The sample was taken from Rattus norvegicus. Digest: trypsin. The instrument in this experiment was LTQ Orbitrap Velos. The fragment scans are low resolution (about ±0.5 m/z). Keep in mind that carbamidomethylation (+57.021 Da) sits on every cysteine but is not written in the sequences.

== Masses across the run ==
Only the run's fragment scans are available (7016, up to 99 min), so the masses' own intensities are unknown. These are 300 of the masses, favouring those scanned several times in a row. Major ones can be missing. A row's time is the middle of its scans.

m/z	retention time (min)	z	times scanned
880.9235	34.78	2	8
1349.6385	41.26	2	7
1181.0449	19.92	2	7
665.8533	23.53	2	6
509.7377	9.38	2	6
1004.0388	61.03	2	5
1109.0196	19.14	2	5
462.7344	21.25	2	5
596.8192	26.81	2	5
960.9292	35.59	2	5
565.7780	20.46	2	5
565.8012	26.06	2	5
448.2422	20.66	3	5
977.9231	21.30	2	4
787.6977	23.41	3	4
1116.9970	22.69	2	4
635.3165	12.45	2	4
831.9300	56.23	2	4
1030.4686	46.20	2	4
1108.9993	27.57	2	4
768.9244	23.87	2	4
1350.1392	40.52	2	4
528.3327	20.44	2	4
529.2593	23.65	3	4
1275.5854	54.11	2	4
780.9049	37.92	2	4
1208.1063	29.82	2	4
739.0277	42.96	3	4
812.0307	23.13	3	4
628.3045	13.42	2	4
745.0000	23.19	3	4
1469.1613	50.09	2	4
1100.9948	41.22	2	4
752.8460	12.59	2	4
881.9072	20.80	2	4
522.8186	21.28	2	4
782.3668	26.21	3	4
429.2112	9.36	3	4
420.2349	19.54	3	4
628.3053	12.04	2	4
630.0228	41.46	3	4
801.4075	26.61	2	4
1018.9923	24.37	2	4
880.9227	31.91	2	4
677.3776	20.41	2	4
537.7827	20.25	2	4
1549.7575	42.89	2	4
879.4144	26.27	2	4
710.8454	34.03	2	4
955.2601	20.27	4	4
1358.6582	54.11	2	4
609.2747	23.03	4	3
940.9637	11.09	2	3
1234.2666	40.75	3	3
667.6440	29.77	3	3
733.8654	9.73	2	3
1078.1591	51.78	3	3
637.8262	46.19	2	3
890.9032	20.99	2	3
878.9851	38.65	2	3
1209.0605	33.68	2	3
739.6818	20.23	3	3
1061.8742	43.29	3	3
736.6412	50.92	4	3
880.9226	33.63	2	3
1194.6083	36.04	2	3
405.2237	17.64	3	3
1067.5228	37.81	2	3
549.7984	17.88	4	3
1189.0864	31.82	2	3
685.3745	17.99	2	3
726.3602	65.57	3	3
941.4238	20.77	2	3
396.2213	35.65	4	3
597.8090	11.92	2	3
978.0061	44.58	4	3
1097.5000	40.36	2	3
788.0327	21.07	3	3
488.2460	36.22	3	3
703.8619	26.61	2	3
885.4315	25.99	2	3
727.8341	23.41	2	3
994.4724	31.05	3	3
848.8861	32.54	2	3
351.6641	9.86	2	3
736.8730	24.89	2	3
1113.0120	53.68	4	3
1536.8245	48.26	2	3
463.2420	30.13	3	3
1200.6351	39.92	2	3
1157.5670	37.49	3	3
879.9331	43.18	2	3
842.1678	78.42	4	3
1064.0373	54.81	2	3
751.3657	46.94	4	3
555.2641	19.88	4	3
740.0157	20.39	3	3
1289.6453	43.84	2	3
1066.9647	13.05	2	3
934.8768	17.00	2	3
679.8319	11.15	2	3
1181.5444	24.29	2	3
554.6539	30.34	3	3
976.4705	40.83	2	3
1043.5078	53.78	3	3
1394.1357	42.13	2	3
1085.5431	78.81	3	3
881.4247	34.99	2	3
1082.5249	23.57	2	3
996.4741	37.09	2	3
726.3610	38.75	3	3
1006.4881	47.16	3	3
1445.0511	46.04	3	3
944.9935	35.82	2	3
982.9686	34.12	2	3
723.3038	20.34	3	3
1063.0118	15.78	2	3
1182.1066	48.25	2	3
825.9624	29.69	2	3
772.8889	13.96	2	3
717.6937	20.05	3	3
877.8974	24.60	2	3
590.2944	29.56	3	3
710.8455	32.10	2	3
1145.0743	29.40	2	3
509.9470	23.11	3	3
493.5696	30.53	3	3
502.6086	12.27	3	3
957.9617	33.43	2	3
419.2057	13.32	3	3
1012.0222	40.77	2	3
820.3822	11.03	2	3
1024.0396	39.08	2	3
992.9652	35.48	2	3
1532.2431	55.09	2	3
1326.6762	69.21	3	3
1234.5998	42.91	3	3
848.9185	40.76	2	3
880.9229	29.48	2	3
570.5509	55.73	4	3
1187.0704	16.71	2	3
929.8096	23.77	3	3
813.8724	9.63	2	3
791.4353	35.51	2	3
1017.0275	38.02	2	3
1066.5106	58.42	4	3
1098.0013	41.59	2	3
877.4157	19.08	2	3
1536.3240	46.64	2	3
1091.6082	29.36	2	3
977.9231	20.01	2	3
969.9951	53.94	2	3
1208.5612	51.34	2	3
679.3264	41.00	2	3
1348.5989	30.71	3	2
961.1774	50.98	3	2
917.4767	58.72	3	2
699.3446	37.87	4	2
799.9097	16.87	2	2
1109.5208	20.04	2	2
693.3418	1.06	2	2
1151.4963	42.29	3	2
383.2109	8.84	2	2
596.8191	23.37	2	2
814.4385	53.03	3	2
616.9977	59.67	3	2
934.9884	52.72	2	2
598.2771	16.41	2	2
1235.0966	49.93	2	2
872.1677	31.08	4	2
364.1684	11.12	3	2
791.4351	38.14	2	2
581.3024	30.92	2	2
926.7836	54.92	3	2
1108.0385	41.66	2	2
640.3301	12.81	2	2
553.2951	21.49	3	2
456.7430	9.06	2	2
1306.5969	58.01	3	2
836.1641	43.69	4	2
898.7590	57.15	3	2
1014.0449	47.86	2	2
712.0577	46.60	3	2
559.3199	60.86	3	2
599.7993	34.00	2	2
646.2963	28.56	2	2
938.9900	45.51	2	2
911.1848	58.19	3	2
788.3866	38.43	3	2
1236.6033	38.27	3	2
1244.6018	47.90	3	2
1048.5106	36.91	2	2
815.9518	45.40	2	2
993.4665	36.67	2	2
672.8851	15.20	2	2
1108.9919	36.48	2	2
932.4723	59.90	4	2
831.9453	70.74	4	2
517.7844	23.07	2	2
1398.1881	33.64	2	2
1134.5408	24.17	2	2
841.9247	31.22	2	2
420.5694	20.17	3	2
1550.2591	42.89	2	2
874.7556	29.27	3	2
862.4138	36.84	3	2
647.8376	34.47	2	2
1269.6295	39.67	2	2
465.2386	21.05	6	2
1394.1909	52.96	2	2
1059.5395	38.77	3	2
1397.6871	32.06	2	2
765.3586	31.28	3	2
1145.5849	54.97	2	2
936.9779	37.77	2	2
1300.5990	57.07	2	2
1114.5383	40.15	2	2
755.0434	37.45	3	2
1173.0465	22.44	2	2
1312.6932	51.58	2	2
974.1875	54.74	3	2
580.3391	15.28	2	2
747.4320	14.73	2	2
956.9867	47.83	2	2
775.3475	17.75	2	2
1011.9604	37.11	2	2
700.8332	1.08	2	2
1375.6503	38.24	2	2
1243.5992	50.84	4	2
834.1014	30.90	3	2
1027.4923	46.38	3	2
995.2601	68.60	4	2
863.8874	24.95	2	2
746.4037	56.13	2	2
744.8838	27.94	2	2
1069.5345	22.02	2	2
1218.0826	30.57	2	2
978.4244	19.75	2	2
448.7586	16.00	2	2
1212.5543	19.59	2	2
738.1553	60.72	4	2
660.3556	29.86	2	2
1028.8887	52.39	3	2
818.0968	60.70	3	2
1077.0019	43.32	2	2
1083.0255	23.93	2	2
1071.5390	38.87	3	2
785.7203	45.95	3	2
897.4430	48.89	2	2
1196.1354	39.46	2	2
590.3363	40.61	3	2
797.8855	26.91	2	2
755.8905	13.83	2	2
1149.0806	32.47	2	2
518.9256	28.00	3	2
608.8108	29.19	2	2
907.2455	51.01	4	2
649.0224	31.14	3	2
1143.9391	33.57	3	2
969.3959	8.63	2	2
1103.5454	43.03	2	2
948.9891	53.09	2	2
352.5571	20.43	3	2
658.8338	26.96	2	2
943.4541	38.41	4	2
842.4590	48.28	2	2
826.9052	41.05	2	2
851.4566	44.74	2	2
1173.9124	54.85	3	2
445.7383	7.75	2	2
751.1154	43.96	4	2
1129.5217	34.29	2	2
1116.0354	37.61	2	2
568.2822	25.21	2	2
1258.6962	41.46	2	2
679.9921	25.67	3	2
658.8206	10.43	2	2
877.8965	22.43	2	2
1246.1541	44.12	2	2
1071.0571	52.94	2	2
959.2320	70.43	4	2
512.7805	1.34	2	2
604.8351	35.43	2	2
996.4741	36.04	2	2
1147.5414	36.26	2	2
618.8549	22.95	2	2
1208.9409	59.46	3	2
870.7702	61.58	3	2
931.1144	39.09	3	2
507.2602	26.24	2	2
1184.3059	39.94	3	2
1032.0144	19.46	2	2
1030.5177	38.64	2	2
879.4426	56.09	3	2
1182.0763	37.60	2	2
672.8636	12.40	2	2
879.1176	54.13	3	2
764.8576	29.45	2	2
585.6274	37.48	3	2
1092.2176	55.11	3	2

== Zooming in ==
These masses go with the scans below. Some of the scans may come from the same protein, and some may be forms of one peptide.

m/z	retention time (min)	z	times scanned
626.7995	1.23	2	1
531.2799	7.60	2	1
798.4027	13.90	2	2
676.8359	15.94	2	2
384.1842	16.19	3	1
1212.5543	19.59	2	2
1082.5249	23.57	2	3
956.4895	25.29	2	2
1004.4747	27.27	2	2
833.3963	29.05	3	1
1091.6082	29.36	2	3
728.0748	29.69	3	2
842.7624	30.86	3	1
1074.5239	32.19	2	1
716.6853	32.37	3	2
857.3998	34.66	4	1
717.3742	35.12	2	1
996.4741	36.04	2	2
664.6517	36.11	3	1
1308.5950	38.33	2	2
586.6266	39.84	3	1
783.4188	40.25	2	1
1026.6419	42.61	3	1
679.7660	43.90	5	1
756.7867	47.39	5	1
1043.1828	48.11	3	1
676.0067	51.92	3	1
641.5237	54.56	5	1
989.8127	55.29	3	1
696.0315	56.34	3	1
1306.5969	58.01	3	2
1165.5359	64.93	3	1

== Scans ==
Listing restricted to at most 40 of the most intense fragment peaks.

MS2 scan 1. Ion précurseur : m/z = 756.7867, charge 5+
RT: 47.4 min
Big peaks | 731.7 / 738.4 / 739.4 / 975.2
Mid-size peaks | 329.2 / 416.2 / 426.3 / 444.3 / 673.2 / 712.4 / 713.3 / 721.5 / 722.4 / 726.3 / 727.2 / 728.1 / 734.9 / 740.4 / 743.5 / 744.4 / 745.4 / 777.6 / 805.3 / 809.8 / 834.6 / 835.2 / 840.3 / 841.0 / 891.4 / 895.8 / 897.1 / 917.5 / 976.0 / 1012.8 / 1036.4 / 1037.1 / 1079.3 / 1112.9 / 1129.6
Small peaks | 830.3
What each peak is: y25^3 at 975.2, y27^3 at 1036.4, y26^3 at 1012.8, a4 at 416.2, b7 at 744.4, b4-H2O at 426.3, y18^2 at 1079.3, b6 at 673.2, b7-H2O at 726.3, b4 at 444.3, y29^3 at 1112.9, b7 isotope at 745.4
Shortlist:
1) ISGWTQALPDMVVSHLFGKEEIHSNVEVVHTYR via the M+1 peak | 0.60

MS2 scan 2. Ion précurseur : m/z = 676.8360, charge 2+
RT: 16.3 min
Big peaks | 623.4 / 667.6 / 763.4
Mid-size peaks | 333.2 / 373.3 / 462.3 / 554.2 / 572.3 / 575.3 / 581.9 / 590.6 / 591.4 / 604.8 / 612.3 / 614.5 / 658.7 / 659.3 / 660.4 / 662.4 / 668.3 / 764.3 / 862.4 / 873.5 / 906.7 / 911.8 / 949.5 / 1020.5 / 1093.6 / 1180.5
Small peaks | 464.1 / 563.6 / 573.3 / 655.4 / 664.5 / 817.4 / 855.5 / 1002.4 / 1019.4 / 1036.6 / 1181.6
What each peak is: y7 at 763.4, precursor-H2O^2 at 667.6, y12^2 at 590.6, y6 at 662.4, y4 at 462.3, b7-H2O at 572.3, y12-H2O^2 at 581.9, y3 at 333.2, y7 isotope at 764.3, y9 at 949.5, b10-H2O at 873.5, y5 at 575.3, y8 at 862.4, y7-H2O^2 at 373.3, b11 at 1020.5, y12 at 1180.5, y11 at 1093.6, y10-NH3 at 1019.4, y10 at 1036.6, y12 isotope at 1181.6, b11-H2O at 1002.4
Shortlist:
1) TASGSSVTSLEGTR | 0.99

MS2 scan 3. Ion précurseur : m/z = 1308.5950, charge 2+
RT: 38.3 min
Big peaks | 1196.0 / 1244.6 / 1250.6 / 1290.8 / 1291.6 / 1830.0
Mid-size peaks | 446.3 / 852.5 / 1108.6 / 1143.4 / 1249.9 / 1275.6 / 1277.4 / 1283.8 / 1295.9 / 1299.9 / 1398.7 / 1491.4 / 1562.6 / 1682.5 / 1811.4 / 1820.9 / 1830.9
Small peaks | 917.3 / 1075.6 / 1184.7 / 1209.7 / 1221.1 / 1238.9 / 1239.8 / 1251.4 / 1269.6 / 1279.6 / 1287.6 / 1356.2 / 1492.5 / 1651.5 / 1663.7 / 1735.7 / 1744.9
What each peak is: y21^2 at 1244.6, y10 at 1108.6, y4 at 446.3, precursor-H2O^2 at 1299.9, y7 at 852.5, b13-NH3 at 1562.6, b7-NH3 at 917.3
Shortlist:
1) QMREMEENFALEAANYQDTIGR | 0.90

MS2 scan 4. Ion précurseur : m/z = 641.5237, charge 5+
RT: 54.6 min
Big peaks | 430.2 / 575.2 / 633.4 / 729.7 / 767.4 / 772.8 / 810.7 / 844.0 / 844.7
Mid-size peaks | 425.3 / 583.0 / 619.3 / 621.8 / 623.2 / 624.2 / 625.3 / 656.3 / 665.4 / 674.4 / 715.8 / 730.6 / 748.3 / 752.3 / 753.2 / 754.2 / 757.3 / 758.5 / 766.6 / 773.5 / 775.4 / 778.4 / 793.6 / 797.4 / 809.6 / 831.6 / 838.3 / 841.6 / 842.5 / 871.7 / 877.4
What each peak is: y20^3 at 772.8, y21^3 at 810.7, y19^3 or y12^2 at 729.7, b6 at 575.2, b8 at 775.4, b7 at 674.4, y23^3 at 877.4
Shortlist:
1) TPAGTFVTLEEGKGDLEEYGHDLLHTVFK | 0.90

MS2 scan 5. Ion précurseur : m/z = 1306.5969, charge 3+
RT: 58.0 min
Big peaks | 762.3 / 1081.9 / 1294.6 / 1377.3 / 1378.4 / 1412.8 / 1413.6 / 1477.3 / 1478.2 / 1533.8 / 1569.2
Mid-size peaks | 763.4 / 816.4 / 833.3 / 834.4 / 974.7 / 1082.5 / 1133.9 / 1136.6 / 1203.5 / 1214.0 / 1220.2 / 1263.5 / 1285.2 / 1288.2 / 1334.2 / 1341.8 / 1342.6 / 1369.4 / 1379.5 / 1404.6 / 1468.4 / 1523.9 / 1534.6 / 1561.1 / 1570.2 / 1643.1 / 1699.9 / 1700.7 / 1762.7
What each peak is: y25^2 at 1477.3, y18^2 at 1081.9, y26^2 at 1533.8, y27^2 at 1569.2, y24^2 at 1412.8, y23^2 at 1377.3, b6-H2O at 762.3, y28^2 at 1643.1, y29^2 at 1699.9, y16^2 at 974.7, b7-NH3 at 834.4, y29^3 at 1133.9, y25-H2O^2 at 1468.4, y32^3 at 1263.5, y20^2 or b21-H2O^2 at 1203.5, y22^2 at 1341.8, b7-H2O at 833.3, y9 at 1136.6
Shortlist:
1) EMEENFALEAANYQDTIGRLQDEIQNMKEEMAR via the M+1 peak | 0.90

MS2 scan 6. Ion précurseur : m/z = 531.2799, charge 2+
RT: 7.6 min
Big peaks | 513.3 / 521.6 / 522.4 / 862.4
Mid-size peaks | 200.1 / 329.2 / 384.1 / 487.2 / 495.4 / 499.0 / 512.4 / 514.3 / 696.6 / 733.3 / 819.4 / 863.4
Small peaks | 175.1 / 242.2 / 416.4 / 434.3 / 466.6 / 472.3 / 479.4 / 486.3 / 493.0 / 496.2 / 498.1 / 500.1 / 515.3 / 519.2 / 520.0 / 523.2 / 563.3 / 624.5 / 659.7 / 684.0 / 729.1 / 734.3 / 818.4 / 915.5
What each peak is: y8 at 862.4, y7 at 733.3, y8 isotope at 863.4, b2 at 200.1, b3 at 329.2, y4 at 434.3, b9 at 915.5, y5 at 563.3, y7 isotope at 734.3
Shortlist:
1) AKEGIETGEK | 0.99

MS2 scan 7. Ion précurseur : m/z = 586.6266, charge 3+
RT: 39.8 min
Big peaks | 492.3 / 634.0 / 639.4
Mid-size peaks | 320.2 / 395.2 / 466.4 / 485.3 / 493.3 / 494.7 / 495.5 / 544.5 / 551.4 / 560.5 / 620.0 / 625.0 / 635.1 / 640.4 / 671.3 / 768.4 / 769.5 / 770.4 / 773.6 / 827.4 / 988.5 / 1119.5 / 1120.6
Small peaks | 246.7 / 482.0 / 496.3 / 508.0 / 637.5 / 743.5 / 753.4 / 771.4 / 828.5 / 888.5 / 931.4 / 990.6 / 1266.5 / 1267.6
What each peak is: y4 at 492.3, y5 at 639.4, b11^2 at 634.0, y6 at 768.4, b10 at 1119.5, b10^2 at 560.5, y4 isotope at 493.3, y13^2 at 773.6, y5 isotope at 640.4, b7 at 770.4, b10 isotope at 1120.6, b8 at 827.4, y6 isotope at 769.5, y8^2 at 494.7, b6 at 671.3, b5 at 485.3, y7^2 at 466.4, b10-H2O^2 at 551.4, y3 at 395.2, y9^2 at 544.5, y8 at 988.5, y2-H2O or y5^2 at 320.2, b11-H2O^2 at 625.0, y4^2 at 246.7, b7 isotope at 771.4, b11 at 1266.5, b9 at 990.6, y10^2 at 637.5, b8 isotope at 828.5, b7-NH3 at 753.4, y7 at 931.4, b11 isotope at 1267.6
Shortlist:
1) VINGTWVGYEFPGYR | 0.99

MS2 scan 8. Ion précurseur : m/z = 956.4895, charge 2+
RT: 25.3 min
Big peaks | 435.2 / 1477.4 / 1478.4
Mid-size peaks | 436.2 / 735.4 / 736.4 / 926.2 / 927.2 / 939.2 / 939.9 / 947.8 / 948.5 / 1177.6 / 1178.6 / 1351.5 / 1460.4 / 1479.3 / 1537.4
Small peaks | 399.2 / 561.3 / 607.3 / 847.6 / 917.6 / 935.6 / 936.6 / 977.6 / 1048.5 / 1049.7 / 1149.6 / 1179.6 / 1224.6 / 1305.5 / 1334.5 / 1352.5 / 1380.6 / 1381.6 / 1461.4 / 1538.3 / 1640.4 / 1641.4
What each peak is: b13 at 1477.4, b13 isotope at 1478.4, y3 at 435.2, b10 at 1177.6, y6 at 735.4, b10 isotope at 1178.6, y3 isotope at 436.2, y6 isotope at 736.4, y11 at 1351.5, y13 at 1537.4, b13-NH3 at 1460.4, b5 at 561.3, b8 at 935.6, y11 isotope at 1352.5, b11 at 1305.5, y13 isotope at 1538.3, b9 at 1048.5, y5 at 607.3, y14^2 at 847.6, y8 at 977.6, b9 isotope at 1049.7, b13-NH3 isotope at 1461.4, a10 at 1149.6, b8 isotope at 936.6
Shortlist:
1) AFRGEQFVLEKGDYPR | 0.99

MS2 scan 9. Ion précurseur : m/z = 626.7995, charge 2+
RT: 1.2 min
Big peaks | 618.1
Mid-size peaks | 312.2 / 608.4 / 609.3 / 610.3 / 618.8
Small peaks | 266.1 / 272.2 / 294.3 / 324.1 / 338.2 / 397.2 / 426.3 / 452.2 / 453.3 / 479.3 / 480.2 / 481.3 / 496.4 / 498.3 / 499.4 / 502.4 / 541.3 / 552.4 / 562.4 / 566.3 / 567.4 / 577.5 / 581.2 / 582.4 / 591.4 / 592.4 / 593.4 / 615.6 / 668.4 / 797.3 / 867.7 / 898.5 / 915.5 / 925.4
What each peak is: precursor-H2O^2 at 618.1, y2 at 338.2, y7 at 925.4
Shortlist:
1) QAKQESNEYR | 0.99

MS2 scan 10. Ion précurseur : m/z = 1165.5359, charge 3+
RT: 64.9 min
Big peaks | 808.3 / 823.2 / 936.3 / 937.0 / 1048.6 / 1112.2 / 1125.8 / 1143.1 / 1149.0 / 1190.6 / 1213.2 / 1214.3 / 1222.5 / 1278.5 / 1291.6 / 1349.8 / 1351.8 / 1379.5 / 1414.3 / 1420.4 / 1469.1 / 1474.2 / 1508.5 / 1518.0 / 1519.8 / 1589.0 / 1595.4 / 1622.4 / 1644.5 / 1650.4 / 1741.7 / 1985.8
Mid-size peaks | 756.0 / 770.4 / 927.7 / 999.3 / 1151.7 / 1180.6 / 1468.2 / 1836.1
What each peak is: b21-H2O^2 at 1149.0, b13 at 1414.3, b17^2 at 937.0, b22^2 at 1222.5, y14 at 1622.4, y13 at 1508.5, y7 at 808.3, b28^2 at 1595.4, y26^2 at 1468.2
Shortlist:
1) FALNNPEMVEGLVLMN(+0.98)VNPCAEGWMDWAASK | 0.15
2) FALN(+0.98)NPEMVEGLVLMNVNPCAEGWMDWAASK | 0.15
3) FALNN(+0.98)PEMVEGLVLMNVNPCAEGWMDWAASK | 0.15
The peaks do not settle the modification site.

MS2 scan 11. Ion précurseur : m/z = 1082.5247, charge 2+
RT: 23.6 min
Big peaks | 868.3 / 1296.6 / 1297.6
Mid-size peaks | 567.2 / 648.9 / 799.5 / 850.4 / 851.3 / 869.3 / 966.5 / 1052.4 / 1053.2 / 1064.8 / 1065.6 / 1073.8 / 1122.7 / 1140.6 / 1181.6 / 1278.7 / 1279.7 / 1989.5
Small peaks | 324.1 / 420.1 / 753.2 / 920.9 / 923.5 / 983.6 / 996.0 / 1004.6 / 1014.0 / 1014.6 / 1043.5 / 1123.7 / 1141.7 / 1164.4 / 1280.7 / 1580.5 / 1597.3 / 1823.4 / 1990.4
What each peak is: y11 at 1296.6, b6 at 868.3, y11 isotope at 1297.6, b6 isotope at 869.3, precursor-H2O^2 at 1073.8, b8 at 1053.2, y11-NH3 at 1279.7, b6-H2O at 850.4, b9 at 1181.6, y8-NH3 at 966.5, y11^2 at 648.9, y13^2 at 799.5, y11-H2O or b10 at 1278.7, b4 at 567.2, y15^2 at 920.9, b5 at 753.2, y8 at 983.6, b2 at 324.1, y16^2 at 1014.0, b9-NH3 at 1164.4, b3-H2O at 420.1, y11-NH3 isotope at 1280.7
Shortlist:
1) HWNEWDANQPQLQSVRR | 0.99

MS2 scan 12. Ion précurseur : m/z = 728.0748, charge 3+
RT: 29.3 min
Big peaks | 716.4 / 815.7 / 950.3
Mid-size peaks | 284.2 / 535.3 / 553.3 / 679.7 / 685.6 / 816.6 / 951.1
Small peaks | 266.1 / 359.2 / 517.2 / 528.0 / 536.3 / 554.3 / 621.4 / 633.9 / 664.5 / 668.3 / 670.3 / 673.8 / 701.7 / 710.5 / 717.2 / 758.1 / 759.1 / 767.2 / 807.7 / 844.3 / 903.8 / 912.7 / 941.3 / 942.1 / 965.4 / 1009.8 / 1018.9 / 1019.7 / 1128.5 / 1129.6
What each peak is: b14^2 at 815.7, b17^2 at 950.3, y5 at 553.3, b18^3 at 679.7, y5-H2O at 535.3, y2 at 284.2, b18^2 at 1018.9, y5 isotope at 554.3, y2-H2O at 266.1, b13^2 at 758.1, b3 at 359.2, b9^2 at 528.0, y16^2 at 912.7, y10 at 1128.5, b12^2 at 701.7, b15^2 at 844.3, y6 at 668.3, y10 isotope at 1129.6
Shortlist:
1) RSDILLSLRPLHIDGPDHK | 0.90

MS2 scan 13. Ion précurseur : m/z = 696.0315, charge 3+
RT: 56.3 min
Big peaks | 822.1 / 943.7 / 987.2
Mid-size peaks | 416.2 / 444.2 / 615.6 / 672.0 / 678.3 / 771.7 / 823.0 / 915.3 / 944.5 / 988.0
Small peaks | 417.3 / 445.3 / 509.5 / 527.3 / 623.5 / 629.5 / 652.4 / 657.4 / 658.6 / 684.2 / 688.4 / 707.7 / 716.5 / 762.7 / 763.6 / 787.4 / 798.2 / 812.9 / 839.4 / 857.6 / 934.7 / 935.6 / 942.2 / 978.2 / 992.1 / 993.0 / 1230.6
What each peak is: y17^2 at 943.7, y15^2 at 822.1, y18^2 at 987.2, a4 at 416.2, y14^2 at 771.7, y11^2 at 615.6, b4 at 444.2, y12^2 at 672.0, y16^2 at 915.3, y6 at 688.4, y13^2 at 707.7, y7 at 787.4, y9^2 at 509.5, b5-H2O at 527.3, y15-H2O^2 at 812.9, b17^2 at 942.2, b8 at 857.6, b8-H2O at 839.4
Shortlist:
1) ISGWTQALPDMVVSHLFGK | 0.99

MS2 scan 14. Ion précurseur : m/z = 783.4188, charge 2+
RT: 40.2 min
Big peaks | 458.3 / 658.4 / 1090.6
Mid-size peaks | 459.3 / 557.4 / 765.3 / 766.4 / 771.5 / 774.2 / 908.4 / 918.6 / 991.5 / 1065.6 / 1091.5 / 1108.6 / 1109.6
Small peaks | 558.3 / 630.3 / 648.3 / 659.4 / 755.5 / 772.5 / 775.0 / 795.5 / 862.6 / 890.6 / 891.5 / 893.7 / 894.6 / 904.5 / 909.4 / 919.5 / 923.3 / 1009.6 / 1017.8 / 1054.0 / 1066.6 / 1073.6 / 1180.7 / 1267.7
What each peak is: y4 at 458.3, b10-H2O at 1090.6, y6 at 658.4, y5 at 557.4, b10 at 1108.6, y7 at 771.5, y8 at 918.6, b8 at 908.4, y4 isotope at 459.3, precursor-H2O^2 at 774.2, b10 isotope at 1109.6, y9 at 1065.6, b9-H2O at 991.5, b9 at 1009.6, y7 isotope at 772.5, y9 isotope at 1066.6, y8 isotope at 919.5, y6 isotope at 659.4, b8 isotope at 909.4, y10 at 1180.7, b7 at 795.5, b6 at 648.3, y11 at 1267.7, b6-H2O at 630.3, y5 isotope at 558.3
Shortlist:
1) IGQSDFFLTVPVSR | 0.99

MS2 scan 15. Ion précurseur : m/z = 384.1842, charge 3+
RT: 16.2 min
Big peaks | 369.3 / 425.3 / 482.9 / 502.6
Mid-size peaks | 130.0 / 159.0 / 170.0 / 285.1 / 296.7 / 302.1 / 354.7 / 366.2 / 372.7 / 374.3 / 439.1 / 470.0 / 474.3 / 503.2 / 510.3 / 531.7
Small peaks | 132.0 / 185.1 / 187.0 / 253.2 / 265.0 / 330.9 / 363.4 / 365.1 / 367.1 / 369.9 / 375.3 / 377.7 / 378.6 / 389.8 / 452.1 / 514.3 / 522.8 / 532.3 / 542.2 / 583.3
What each peak is: y7^2 at 425.3, y8^2 at 482.9, y5^2 at 296.7, b2 at 302.1, imm. W at 159.0, y4^2 at 253.2, y6^2 at 389.8
Shortlist:
1) WDAWSSSRR | 0.99

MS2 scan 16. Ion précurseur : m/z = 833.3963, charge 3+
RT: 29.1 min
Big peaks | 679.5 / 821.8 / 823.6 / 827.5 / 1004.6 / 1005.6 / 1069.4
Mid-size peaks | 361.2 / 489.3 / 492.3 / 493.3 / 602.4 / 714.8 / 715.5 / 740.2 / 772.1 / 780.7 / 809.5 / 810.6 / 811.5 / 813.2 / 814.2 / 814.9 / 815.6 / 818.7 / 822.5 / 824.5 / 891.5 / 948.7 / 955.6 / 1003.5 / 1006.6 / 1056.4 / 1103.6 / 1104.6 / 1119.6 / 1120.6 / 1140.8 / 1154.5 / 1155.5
What each peak is: y7 at 827.5, y16^2 at 1004.6, b10^2 at 679.5, y9 at 1069.4, b12^2 at 772.1, y8 at 955.6, b6 at 813.2, b18-H2O^2 at 1103.6, b11^2 at 714.8, y4 at 489.3, y5 at 602.4, y7-H2O at 809.5, b8 at 1056.4, b15^2 at 948.7, y3 at 361.2
Shortlist:
1) GEFRHWNEWDANQPQLQSVR via the M+1 peak | 0.85

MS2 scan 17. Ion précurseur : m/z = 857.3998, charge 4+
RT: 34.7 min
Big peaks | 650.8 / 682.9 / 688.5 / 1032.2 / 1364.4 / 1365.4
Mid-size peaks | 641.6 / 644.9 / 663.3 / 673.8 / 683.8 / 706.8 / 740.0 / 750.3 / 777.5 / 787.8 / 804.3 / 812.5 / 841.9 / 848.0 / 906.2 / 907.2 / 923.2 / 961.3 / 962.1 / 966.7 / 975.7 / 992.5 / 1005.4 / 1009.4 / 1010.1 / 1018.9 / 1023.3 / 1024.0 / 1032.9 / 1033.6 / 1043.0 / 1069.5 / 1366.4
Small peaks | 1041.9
What each peak is: y12^2 at 682.9, b17^2 at 1032.2, y12 at 1364.4, b16^3 at 650.8, y12 isotope at 1365.4, b17^3 at 688.5, b17-H2O^2 at 1023.3, b16^2 at 975.7, b15^2 at 907.2, b16-H2O^2 at 966.7, y8 or b8 at 992.5, y21^3 or b21^3 at 812.5, y17^3 at 641.6, y18^2 at 1041.9
Shortlist:
1) ESEKQNYLSEHCPPLHIPGSMSEVQELCK | 0.90

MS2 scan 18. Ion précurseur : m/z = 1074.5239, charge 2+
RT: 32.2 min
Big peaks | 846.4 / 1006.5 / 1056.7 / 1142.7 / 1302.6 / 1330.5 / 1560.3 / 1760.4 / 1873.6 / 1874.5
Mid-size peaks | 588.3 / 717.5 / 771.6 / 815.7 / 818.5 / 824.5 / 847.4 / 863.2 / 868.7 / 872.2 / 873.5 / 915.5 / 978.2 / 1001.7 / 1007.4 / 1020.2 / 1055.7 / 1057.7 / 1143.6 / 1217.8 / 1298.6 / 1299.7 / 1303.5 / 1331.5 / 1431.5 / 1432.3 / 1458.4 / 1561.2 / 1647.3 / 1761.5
What each peak is: b8 at 1006.5, b7 at 846.4, b16 at 1873.6, y10 at 1142.7, y11 at 1302.6, b11 at 1330.5, b16 isotope at 1874.5, y7 at 818.5, b12 or y12 at 1431.5, b7 isotope at 847.4, y6 or b6 at 717.5, b11 isotope at 1331.5, b8 isotope at 1007.4, y5 at 588.3, y11 isotope at 1303.5, a8 at 978.2, y10 isotope at 1143.6, b17^2 at 1001.7, b14^2 at 824.5
Shortlist:
1) RCELSAECPNLTESLLQK | 0.99

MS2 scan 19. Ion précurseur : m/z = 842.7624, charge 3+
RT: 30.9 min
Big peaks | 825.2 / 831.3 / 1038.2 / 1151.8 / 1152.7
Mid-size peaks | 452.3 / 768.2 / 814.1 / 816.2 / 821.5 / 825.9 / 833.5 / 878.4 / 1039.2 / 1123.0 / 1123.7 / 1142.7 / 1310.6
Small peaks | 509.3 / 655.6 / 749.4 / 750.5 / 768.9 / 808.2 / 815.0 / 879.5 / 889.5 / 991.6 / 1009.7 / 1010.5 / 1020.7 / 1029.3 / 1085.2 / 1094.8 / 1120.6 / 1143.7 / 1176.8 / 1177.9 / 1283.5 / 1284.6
What each peak is: y21^2 at 1151.8, b16^2 at 825.2, y18^2 at 1038.2, y22^3 at 814.1, y21-H2O^2 at 1142.7, y20^2 at 1123.0, y7 at 878.4, b9 or b16-H2O^2 at 816.2, b5 at 452.3, b15^2 or y21^3 at 768.2, y6 at 749.4, y10 at 1283.5, y17^2 at 1009.7, y8 at 991.6, y19^2 at 1094.8, y10 isotope at 1284.6, b22^2 at 1176.8, b6 at 509.3, y7 isotope at 879.5, y6 isotope at 750.5, b17^2 at 889.5, y9 at 1120.6
Shortlist:
1) SHGGLGGSYKVTVYELENFQGKR | 0.99

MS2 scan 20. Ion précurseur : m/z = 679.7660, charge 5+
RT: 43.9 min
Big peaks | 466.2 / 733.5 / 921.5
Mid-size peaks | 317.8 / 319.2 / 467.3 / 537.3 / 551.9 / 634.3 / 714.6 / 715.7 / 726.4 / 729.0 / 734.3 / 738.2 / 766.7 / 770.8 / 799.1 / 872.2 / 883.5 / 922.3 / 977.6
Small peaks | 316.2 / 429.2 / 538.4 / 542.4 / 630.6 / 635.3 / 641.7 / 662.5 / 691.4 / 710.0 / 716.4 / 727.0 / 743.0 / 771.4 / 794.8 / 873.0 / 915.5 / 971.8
What each peak is: y4 at 466.2, b24^3 at 921.5, y4 isotope at 467.3, b16^2 at 872.2, b9-H2O at 977.6, y6 at 634.3, b23^3 at 883.5, y6^2 at 317.8, y3 at 319.2, y5 at 537.3, b4 at 429.2, b3 at 316.2, y6 isotope at 635.3, b5 at 542.4
Shortlist:
1) SDILLSLRPLHIDGPDHKLHLFENPAFSGR | 0.90

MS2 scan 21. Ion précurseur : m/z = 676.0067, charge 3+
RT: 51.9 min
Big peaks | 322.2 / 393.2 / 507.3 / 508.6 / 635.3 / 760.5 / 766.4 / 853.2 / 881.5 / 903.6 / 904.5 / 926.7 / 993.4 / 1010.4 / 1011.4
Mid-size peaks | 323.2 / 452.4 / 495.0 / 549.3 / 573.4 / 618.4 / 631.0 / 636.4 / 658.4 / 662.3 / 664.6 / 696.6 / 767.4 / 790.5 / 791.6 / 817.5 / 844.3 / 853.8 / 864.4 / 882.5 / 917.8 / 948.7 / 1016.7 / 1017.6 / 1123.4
What each peak is: y4 at 507.3, y8 at 1010.4, y5 at 635.3, y7 at 881.5, b15^2 at 853.2, y2 at 322.2, b8 at 903.6, y8 isotope at 1011.4, b16^2 at 926.7, y6 at 766.4, y3 at 393.2, b13^2 at 760.5, b9^2 at 508.6, b8 isotope at 904.5, y7 isotope at 882.5, b11^2 at 631.0, b10^2 or b5-H2O at 573.4, b7 at 790.5, y5 isotope at 636.4, b12^2 at 696.6, b8^2 at 452.4, b14^2 at 817.5, b6 at 662.3, b9 at 1016.7, y9 at 1123.4, y7-NH3 at 864.4, y6 isotope at 767.4, b9 isotope at 1017.6
Shortlist:
1) IKADYAQLLEDMQNAFR | 0.99

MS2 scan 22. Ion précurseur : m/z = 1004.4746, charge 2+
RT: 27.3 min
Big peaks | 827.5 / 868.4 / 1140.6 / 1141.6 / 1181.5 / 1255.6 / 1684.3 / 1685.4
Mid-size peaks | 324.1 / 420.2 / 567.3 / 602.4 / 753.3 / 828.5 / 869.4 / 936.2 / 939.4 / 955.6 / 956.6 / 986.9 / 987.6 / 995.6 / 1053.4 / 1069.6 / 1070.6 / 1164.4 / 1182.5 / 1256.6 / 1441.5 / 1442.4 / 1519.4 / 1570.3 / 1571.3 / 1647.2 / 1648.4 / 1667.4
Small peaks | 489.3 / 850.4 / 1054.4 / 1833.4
Against scan 11, this peptide measures about 156.10 Da lighter. Shared peaks include that scan's b2, b4, b5, b6, b8 and b9. Shifted by that mass, divided by the ion's charge: that scan's y8 to 827.5 (y7 here), y11 to 1140.6 (y10 here), y16^2 to 936.2 (y15^2 here).
What each peak is: y7 at 827.5, y10 at 1140.6, b9 at 1181.5, b6 at 868.4, y11 at 1255.6, y10 isotope at 1141.6, b9 isotope at 1182.5, y7 isotope at 828.5, y8 at 955.6, y9 at 1069.6, b9-NH3 at 1164.4, y11 isotope at 1256.6, b2 at 324.1, b5 at 753.3, b6 isotope at 869.4, b8 at 1053.4, b7 at 939.4, b3-H2O at 420.2, b4 at 567.3, y9 isotope at 1070.6, precursor-H2O^2 at 995.6, y8 isotope at 956.6, y5 at 602.4, y15^2 at 936.2, b8 isotope at 1054.4, y4 at 489.3, b6-H2O at 850.4
Shortlist:
1) HWNEWDANQPQLQSVR | 0.99

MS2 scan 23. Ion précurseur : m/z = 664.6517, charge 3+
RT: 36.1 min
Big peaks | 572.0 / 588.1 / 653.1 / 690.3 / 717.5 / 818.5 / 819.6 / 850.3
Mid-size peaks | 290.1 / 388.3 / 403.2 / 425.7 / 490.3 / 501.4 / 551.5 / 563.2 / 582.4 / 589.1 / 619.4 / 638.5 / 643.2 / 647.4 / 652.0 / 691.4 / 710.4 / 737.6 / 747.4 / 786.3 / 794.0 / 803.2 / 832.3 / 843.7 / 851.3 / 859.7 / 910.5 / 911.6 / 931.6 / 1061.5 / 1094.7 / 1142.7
Relative to scan 18, the neutral mass is about 156.10 Da lighter. The peaks in common include scan 18's y7 and y10. Moved by the same mass: scan 18's b7 to 690.3 (b6 here), b8 to 850.3 (b7 here).
What each peak is: b10^2 at 588.1, y10^2 at 572.0, y7 at 818.5, b7 at 850.3, b6 at 690.3, y6 at 717.5, y7 isotope at 819.6, b11^2 at 638.5, b7 isotope at 851.3, y11^2 at 652.0, b15^2 at 859.7, y3 at 388.3, y10 at 1142.7, b6 isotope at 691.4, b14-H2O^2 at 794.0, b7-H2O at 832.3, b14^2 at 803.2, b9 at 1061.5, y4 at 501.4, b3 at 403.2, b2 at 290.1, y8 at 931.6, b4 at 490.3, b7^2 at 425.7
Shortlist:
1) CELSAECPNLTESLLQK | 0.99

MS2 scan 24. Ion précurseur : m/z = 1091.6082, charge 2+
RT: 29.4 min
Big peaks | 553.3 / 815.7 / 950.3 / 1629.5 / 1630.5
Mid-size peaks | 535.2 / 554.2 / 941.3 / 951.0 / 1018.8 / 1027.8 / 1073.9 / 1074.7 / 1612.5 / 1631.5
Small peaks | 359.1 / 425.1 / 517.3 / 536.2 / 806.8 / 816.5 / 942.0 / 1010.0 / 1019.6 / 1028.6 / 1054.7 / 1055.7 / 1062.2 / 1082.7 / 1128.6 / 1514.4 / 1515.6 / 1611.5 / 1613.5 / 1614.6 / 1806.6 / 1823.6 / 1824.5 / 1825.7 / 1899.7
The same neutral mass as scan 12, in a different charge state and at about the same time. Shared peaks include scan 12's b3, b14^2, b17^2, b18^2, y5 and y10.
What each peak is: b17^2 at 950.3, b14 at 1629.5, b14 isotope at 1630.5, b14^2 at 815.7, y5 at 553.3, y5-H2O at 535.2, b17-NH3^2 or b17-H2O^2 at 941.3, b18^2 at 1018.8, b14-NH3 at 1612.5, y5 isotope at 554.2, precursor-H2O^2 at 1082.7, b14-NH3 isotope at 1613.5, y5-H2O isotope at 536.2, b3 at 359.1, y10 at 1128.6
Shortlist:
1) RSDILLSLRPLHIDGPDHK | 0.90

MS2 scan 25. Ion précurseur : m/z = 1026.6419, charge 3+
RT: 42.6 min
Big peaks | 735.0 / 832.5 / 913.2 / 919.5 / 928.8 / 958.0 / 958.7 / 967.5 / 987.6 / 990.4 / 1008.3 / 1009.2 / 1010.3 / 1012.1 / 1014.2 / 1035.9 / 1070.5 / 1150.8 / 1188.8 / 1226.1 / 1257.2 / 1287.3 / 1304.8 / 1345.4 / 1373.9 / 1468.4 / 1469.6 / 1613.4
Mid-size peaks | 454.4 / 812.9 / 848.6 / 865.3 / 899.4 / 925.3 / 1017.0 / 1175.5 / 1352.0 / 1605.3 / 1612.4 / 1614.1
What each peak is: y15^2 or b8 at 865.3, b8-NH3 at 848.6
Shortlist:
1) EPSVLLLLAVLLSFLLLLVRGHAKIHGR | 0.30

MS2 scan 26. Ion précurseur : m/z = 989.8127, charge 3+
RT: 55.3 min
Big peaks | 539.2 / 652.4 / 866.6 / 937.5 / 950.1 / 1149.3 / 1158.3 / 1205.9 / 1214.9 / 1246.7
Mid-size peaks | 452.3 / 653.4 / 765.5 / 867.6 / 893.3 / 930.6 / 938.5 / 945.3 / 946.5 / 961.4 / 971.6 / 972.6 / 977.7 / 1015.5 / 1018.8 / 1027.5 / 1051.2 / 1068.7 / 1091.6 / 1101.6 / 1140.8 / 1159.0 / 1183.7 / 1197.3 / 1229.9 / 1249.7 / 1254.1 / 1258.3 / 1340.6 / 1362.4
What each peak is: y4 at 539.2, b21^2 at 1214.9, y5 at 652.4, b20^2 at 1158.3, y7 at 866.6, y8 at 937.5, b20-H2O^2 at 1149.3, b16^2 at 950.1, b22^2 at 1258.3, b17^2 at 1015.5, y9 at 1068.7, b19^2 at 1101.6, b11 at 1340.6, b18^2 at 1051.2, y6 at 765.5, y8 isotope at 938.5, y5 isotope at 653.4, y7 isotope at 867.6, y10 at 1183.7, y3 at 452.3
Shortlist:
1) IAENFKVFDFELSNEDMATLLSYNR via the M+1 peak | 0.90

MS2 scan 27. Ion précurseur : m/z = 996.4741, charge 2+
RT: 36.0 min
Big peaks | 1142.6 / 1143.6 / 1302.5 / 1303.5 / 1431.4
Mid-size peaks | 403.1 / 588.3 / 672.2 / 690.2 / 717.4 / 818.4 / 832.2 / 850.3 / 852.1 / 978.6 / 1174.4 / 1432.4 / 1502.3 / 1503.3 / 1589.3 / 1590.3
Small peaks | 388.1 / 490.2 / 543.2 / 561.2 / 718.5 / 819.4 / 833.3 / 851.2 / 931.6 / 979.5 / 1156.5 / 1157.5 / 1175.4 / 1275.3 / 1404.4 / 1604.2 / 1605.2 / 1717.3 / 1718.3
Same neutral mass as scan 23, in a different charge state and at about the same time. The peaks in common include scan 23's b4, b6, b7, y3, y6, y7, y8 and y10.
What each peak is: y10 at 1142.6, y11 at 1302.5, y10 isotope at 1143.6, y11 isotope at 1303.5, b7 at 850.3, y7 at 818.4, y15^2 at 852.1, b6 at 690.2, b3 at 403.1, b7-H2O at 832.2, b10 at 1174.4, y5 at 588.3, y6 at 717.4, b6-H2O at 672.2, b7 isotope at 851.2, y7 isotope at 819.4, b5 at 561.2, b10 isotope at 1175.4, y3 at 388.1, y8 at 931.6, b4 at 490.2, b11 at 1275.3, y6 isotope at 718.5, b5-H2O at 543.2, b10-NH3 at 1157.5, b10-H2O at 1156.5
Shortlist:
1) CELSAECPNLTESLLQK | 0.99

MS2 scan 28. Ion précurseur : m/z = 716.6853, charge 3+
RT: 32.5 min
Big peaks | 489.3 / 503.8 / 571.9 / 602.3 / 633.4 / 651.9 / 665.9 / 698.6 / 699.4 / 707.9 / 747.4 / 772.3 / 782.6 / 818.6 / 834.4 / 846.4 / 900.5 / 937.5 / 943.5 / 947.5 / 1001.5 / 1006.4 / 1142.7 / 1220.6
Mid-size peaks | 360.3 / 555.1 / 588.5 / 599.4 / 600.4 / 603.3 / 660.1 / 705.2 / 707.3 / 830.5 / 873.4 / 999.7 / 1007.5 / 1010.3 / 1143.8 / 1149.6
Same neutral mass as scan 18, at another charge and at about the same time. Recurring here: scan 18's b7, b8, b17^2, y5, y7 and y10.
What each peak is: b11^2 at 665.9, y10^2 at 571.9, b8 at 1006.4, b17^2 at 1001.5, y7 at 818.6, y10 at 1142.7, b7 at 846.4, b8^2 at 503.8, y11^2 at 651.9, b16^2 at 937.5, b8 isotope at 1007.5, y5 at 588.5, y10 isotope at 1143.8
Shortlist:
1) RCELSAECPNLTESLLQK | 0.90

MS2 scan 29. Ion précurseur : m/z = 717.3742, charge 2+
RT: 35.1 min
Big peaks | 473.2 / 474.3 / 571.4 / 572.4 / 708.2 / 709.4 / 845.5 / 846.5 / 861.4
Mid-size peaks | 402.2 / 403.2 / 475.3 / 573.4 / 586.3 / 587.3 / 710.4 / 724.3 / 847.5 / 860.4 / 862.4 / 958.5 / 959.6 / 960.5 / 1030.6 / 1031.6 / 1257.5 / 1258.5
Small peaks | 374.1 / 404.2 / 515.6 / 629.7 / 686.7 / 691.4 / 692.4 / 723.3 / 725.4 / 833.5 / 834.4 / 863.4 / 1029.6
What each peak is: precursor-H2O^2 at 708.2, y5 at 473.2, y8 at 847.5, b7 at 860.4, y10-NH3 or a9 at 1030.6, y9 at 960.5, b5 at 587.3, y10-H2O at 1029.6
Shortlist:
1) TERSLLCTPATGK | 0.60

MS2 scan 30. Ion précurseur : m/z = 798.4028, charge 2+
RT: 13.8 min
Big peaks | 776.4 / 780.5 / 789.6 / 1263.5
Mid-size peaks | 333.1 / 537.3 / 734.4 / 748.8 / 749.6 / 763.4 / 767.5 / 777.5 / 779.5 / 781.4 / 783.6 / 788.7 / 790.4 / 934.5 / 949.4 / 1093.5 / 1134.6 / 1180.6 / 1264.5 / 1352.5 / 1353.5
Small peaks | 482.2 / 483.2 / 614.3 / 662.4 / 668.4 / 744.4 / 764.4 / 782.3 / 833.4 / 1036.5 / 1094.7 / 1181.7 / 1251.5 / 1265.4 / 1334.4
Relative to scan 2, this peptide measures about 243.13 Da heavier. The peaks in common include that scan's y3, y6, y7, y9, y10, y11 and y12. Shifted by that mass: scan 2's b11 to 1263.5 (b13 here).
What each peak is: precursor-H2O^2 at 789.6, b13 at 1263.5, b13 isotope at 1264.5, y3 at 333.1, y11 at 1093.5, y9 at 949.4, y12 at 1180.6, y7 at 763.4, b8 at 734.4, b12 at 1134.6, b10 at 934.5, y12 isotope at 1181.7, y6 at 662.4, b9 at 833.4, y11 isotope at 1094.7, y13 at 1251.5, y10 at 1036.5, y7 isotope at 764.4
Shortlist:
1) SRTASGSSVTSLEGTR | 0.99

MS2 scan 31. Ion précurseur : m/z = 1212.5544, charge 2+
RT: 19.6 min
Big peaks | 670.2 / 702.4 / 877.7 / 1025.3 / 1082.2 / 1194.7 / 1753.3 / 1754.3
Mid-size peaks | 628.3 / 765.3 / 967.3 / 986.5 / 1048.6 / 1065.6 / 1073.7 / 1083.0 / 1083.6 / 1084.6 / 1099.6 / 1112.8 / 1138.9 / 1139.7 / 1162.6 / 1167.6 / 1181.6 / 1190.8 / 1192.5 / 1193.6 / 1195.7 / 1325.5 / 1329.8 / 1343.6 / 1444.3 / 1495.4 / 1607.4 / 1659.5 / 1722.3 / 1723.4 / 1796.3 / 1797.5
What each peak is: no ion series assigned
Shortlist: unknown

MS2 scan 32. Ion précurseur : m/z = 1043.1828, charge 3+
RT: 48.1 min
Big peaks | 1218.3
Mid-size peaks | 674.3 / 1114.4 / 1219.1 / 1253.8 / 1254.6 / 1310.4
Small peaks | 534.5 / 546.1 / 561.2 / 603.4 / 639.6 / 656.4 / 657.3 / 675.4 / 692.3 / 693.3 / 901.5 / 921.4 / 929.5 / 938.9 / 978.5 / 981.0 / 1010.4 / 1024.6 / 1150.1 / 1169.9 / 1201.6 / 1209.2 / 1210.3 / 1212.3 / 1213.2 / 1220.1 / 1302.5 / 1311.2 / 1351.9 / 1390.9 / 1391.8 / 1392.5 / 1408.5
What each peak is: y22^2 at 1218.3, y23^2 at 1253.8, b7-H2O at 674.3, y24^2 at 1310.4, b7 at 692.3, b7-H2O isotope at 675.4, b6-H2O at 603.4, b7 isotope at 693.3
Shortlist:
1) GSVTYIAPPGN(+0.98)YDASDVVLELEFEGVKEK | 0.40

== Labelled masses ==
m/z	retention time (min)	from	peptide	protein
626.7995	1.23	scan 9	QAKQESNEYR	Vim
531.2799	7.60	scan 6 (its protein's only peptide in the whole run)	AKEGIETGEK	Prx (rests on one peptide)
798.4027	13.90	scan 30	SRTASGSSVTSLEGTR	Ndrg1
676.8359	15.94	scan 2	TASGSSVTSLEGTR	Ndrg1
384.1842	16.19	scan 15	WDAWSSSRR	Crybb3
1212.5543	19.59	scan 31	unassigned	-
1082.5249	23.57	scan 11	HWNEWDANQPQLQSVRR	Crybb3
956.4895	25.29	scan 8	AFRGEQFVLEKGDYPR	Crybb3
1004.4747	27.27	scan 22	HWNEWDANQPQLQSVR	Crybb3
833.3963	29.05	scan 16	GEFRHWNEWDANQPQLQSVR via the M+1 peak	Crybb3
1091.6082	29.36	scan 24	RSDILLSLRPLHIDGPDHK	Crybb3
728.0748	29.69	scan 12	RSDILLSLRPLHIDGPDHK	Crybb3
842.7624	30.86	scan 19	SHGGLGGSYKVTVYELENFQGKR	Crybb3
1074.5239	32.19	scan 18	RCELSAECPNLTESLLQK	Crybb3
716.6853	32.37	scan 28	RCELSAECPNLTESLLQK	Crybb3
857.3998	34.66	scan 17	ESEKQNYLSEHCPPLHIPGSMSEVQELCK	Tnni2
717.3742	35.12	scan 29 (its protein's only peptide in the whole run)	TERSLLCTPATGK (uncertain)	Tmem38a, if the peptide is right (rests on one peptide)
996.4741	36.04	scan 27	CELSAECPNLTESLLQK	Crybb3
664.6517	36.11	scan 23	CELSAECPNLTESLLQK	Crybb3
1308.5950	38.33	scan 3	QMREMEENFALEAANYQDTIGR	Vim
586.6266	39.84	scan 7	VINGTWVGYEFPGYR	Crybb3
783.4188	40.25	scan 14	IGQSDFFLTVPVSR	Rbp3
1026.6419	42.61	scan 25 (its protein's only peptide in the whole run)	EPSVLLLLAVLLSFLLLLVRGHAKIHGR (only a guess)	Cytochrome P450 (A0A8I5ZZ08), if the peptide is right (rests on one peptide)
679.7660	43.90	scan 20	SDILLSLRPLHIDGPDHKLHLFENPAFSGR	Crybb3
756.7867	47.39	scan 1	ISGWTQALPDMVVSHLFGKEEIHSNVEVVHTYR via the M+1 peak (uncertain)	Ndrg1, if the peptide is right
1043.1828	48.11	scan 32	GSVTYIAPPGN(+0.98)YDASDVVLELEFEGVKEK (only a guess)	Atp6v1a, if the peptide is right
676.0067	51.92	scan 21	IKADYAQLLEDMQNAFR	Atp6v1a
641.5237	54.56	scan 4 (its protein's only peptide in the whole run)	TPAGTFVTLEEGKGDLEEYGHDLLHTVFK	Nampt (rests on one peptide)
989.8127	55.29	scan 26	IAENFKVFDFELSNEDMATLLSYNR via the M+1 peak	Akr1b1
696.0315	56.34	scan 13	ISGWTQALPDMVVSHLFGK	Ndrg1
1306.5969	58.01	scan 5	EMEENFALEAANYQDTIGRLQDEIQNMKEEMAR via the M+1 peak	Vim
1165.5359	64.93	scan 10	FALNNPEMVEGLVLMN(+0.98)VNPCAEGWMDWAASK (only a guess)	Ndrg1, if the peptide is right

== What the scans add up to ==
- Scans 2, 13 and 30: 3 peptides of Protein NDRG1 (Ndrg1, Q6JE36). These scans cover residues 180-198 and 326-341 of its 394 residues. Scans 1 and 10 may belong here too.
- Scans 3, 5 and 9: 3 peptides of Vimentin (Vim, P31000). These scans cover residues 311-320 and 343-378 of its 466 residues.
- Scans 7, 8, 11, 12, 15, 16, 18, 19, 20, 22, 23, 24, 27 and 28: 11 peptides of Beta-crystallin B3 (Crybb3, P02524). These scans cover residues 16-55, 73-127, 153-167 and 176-196 of its 211 residues.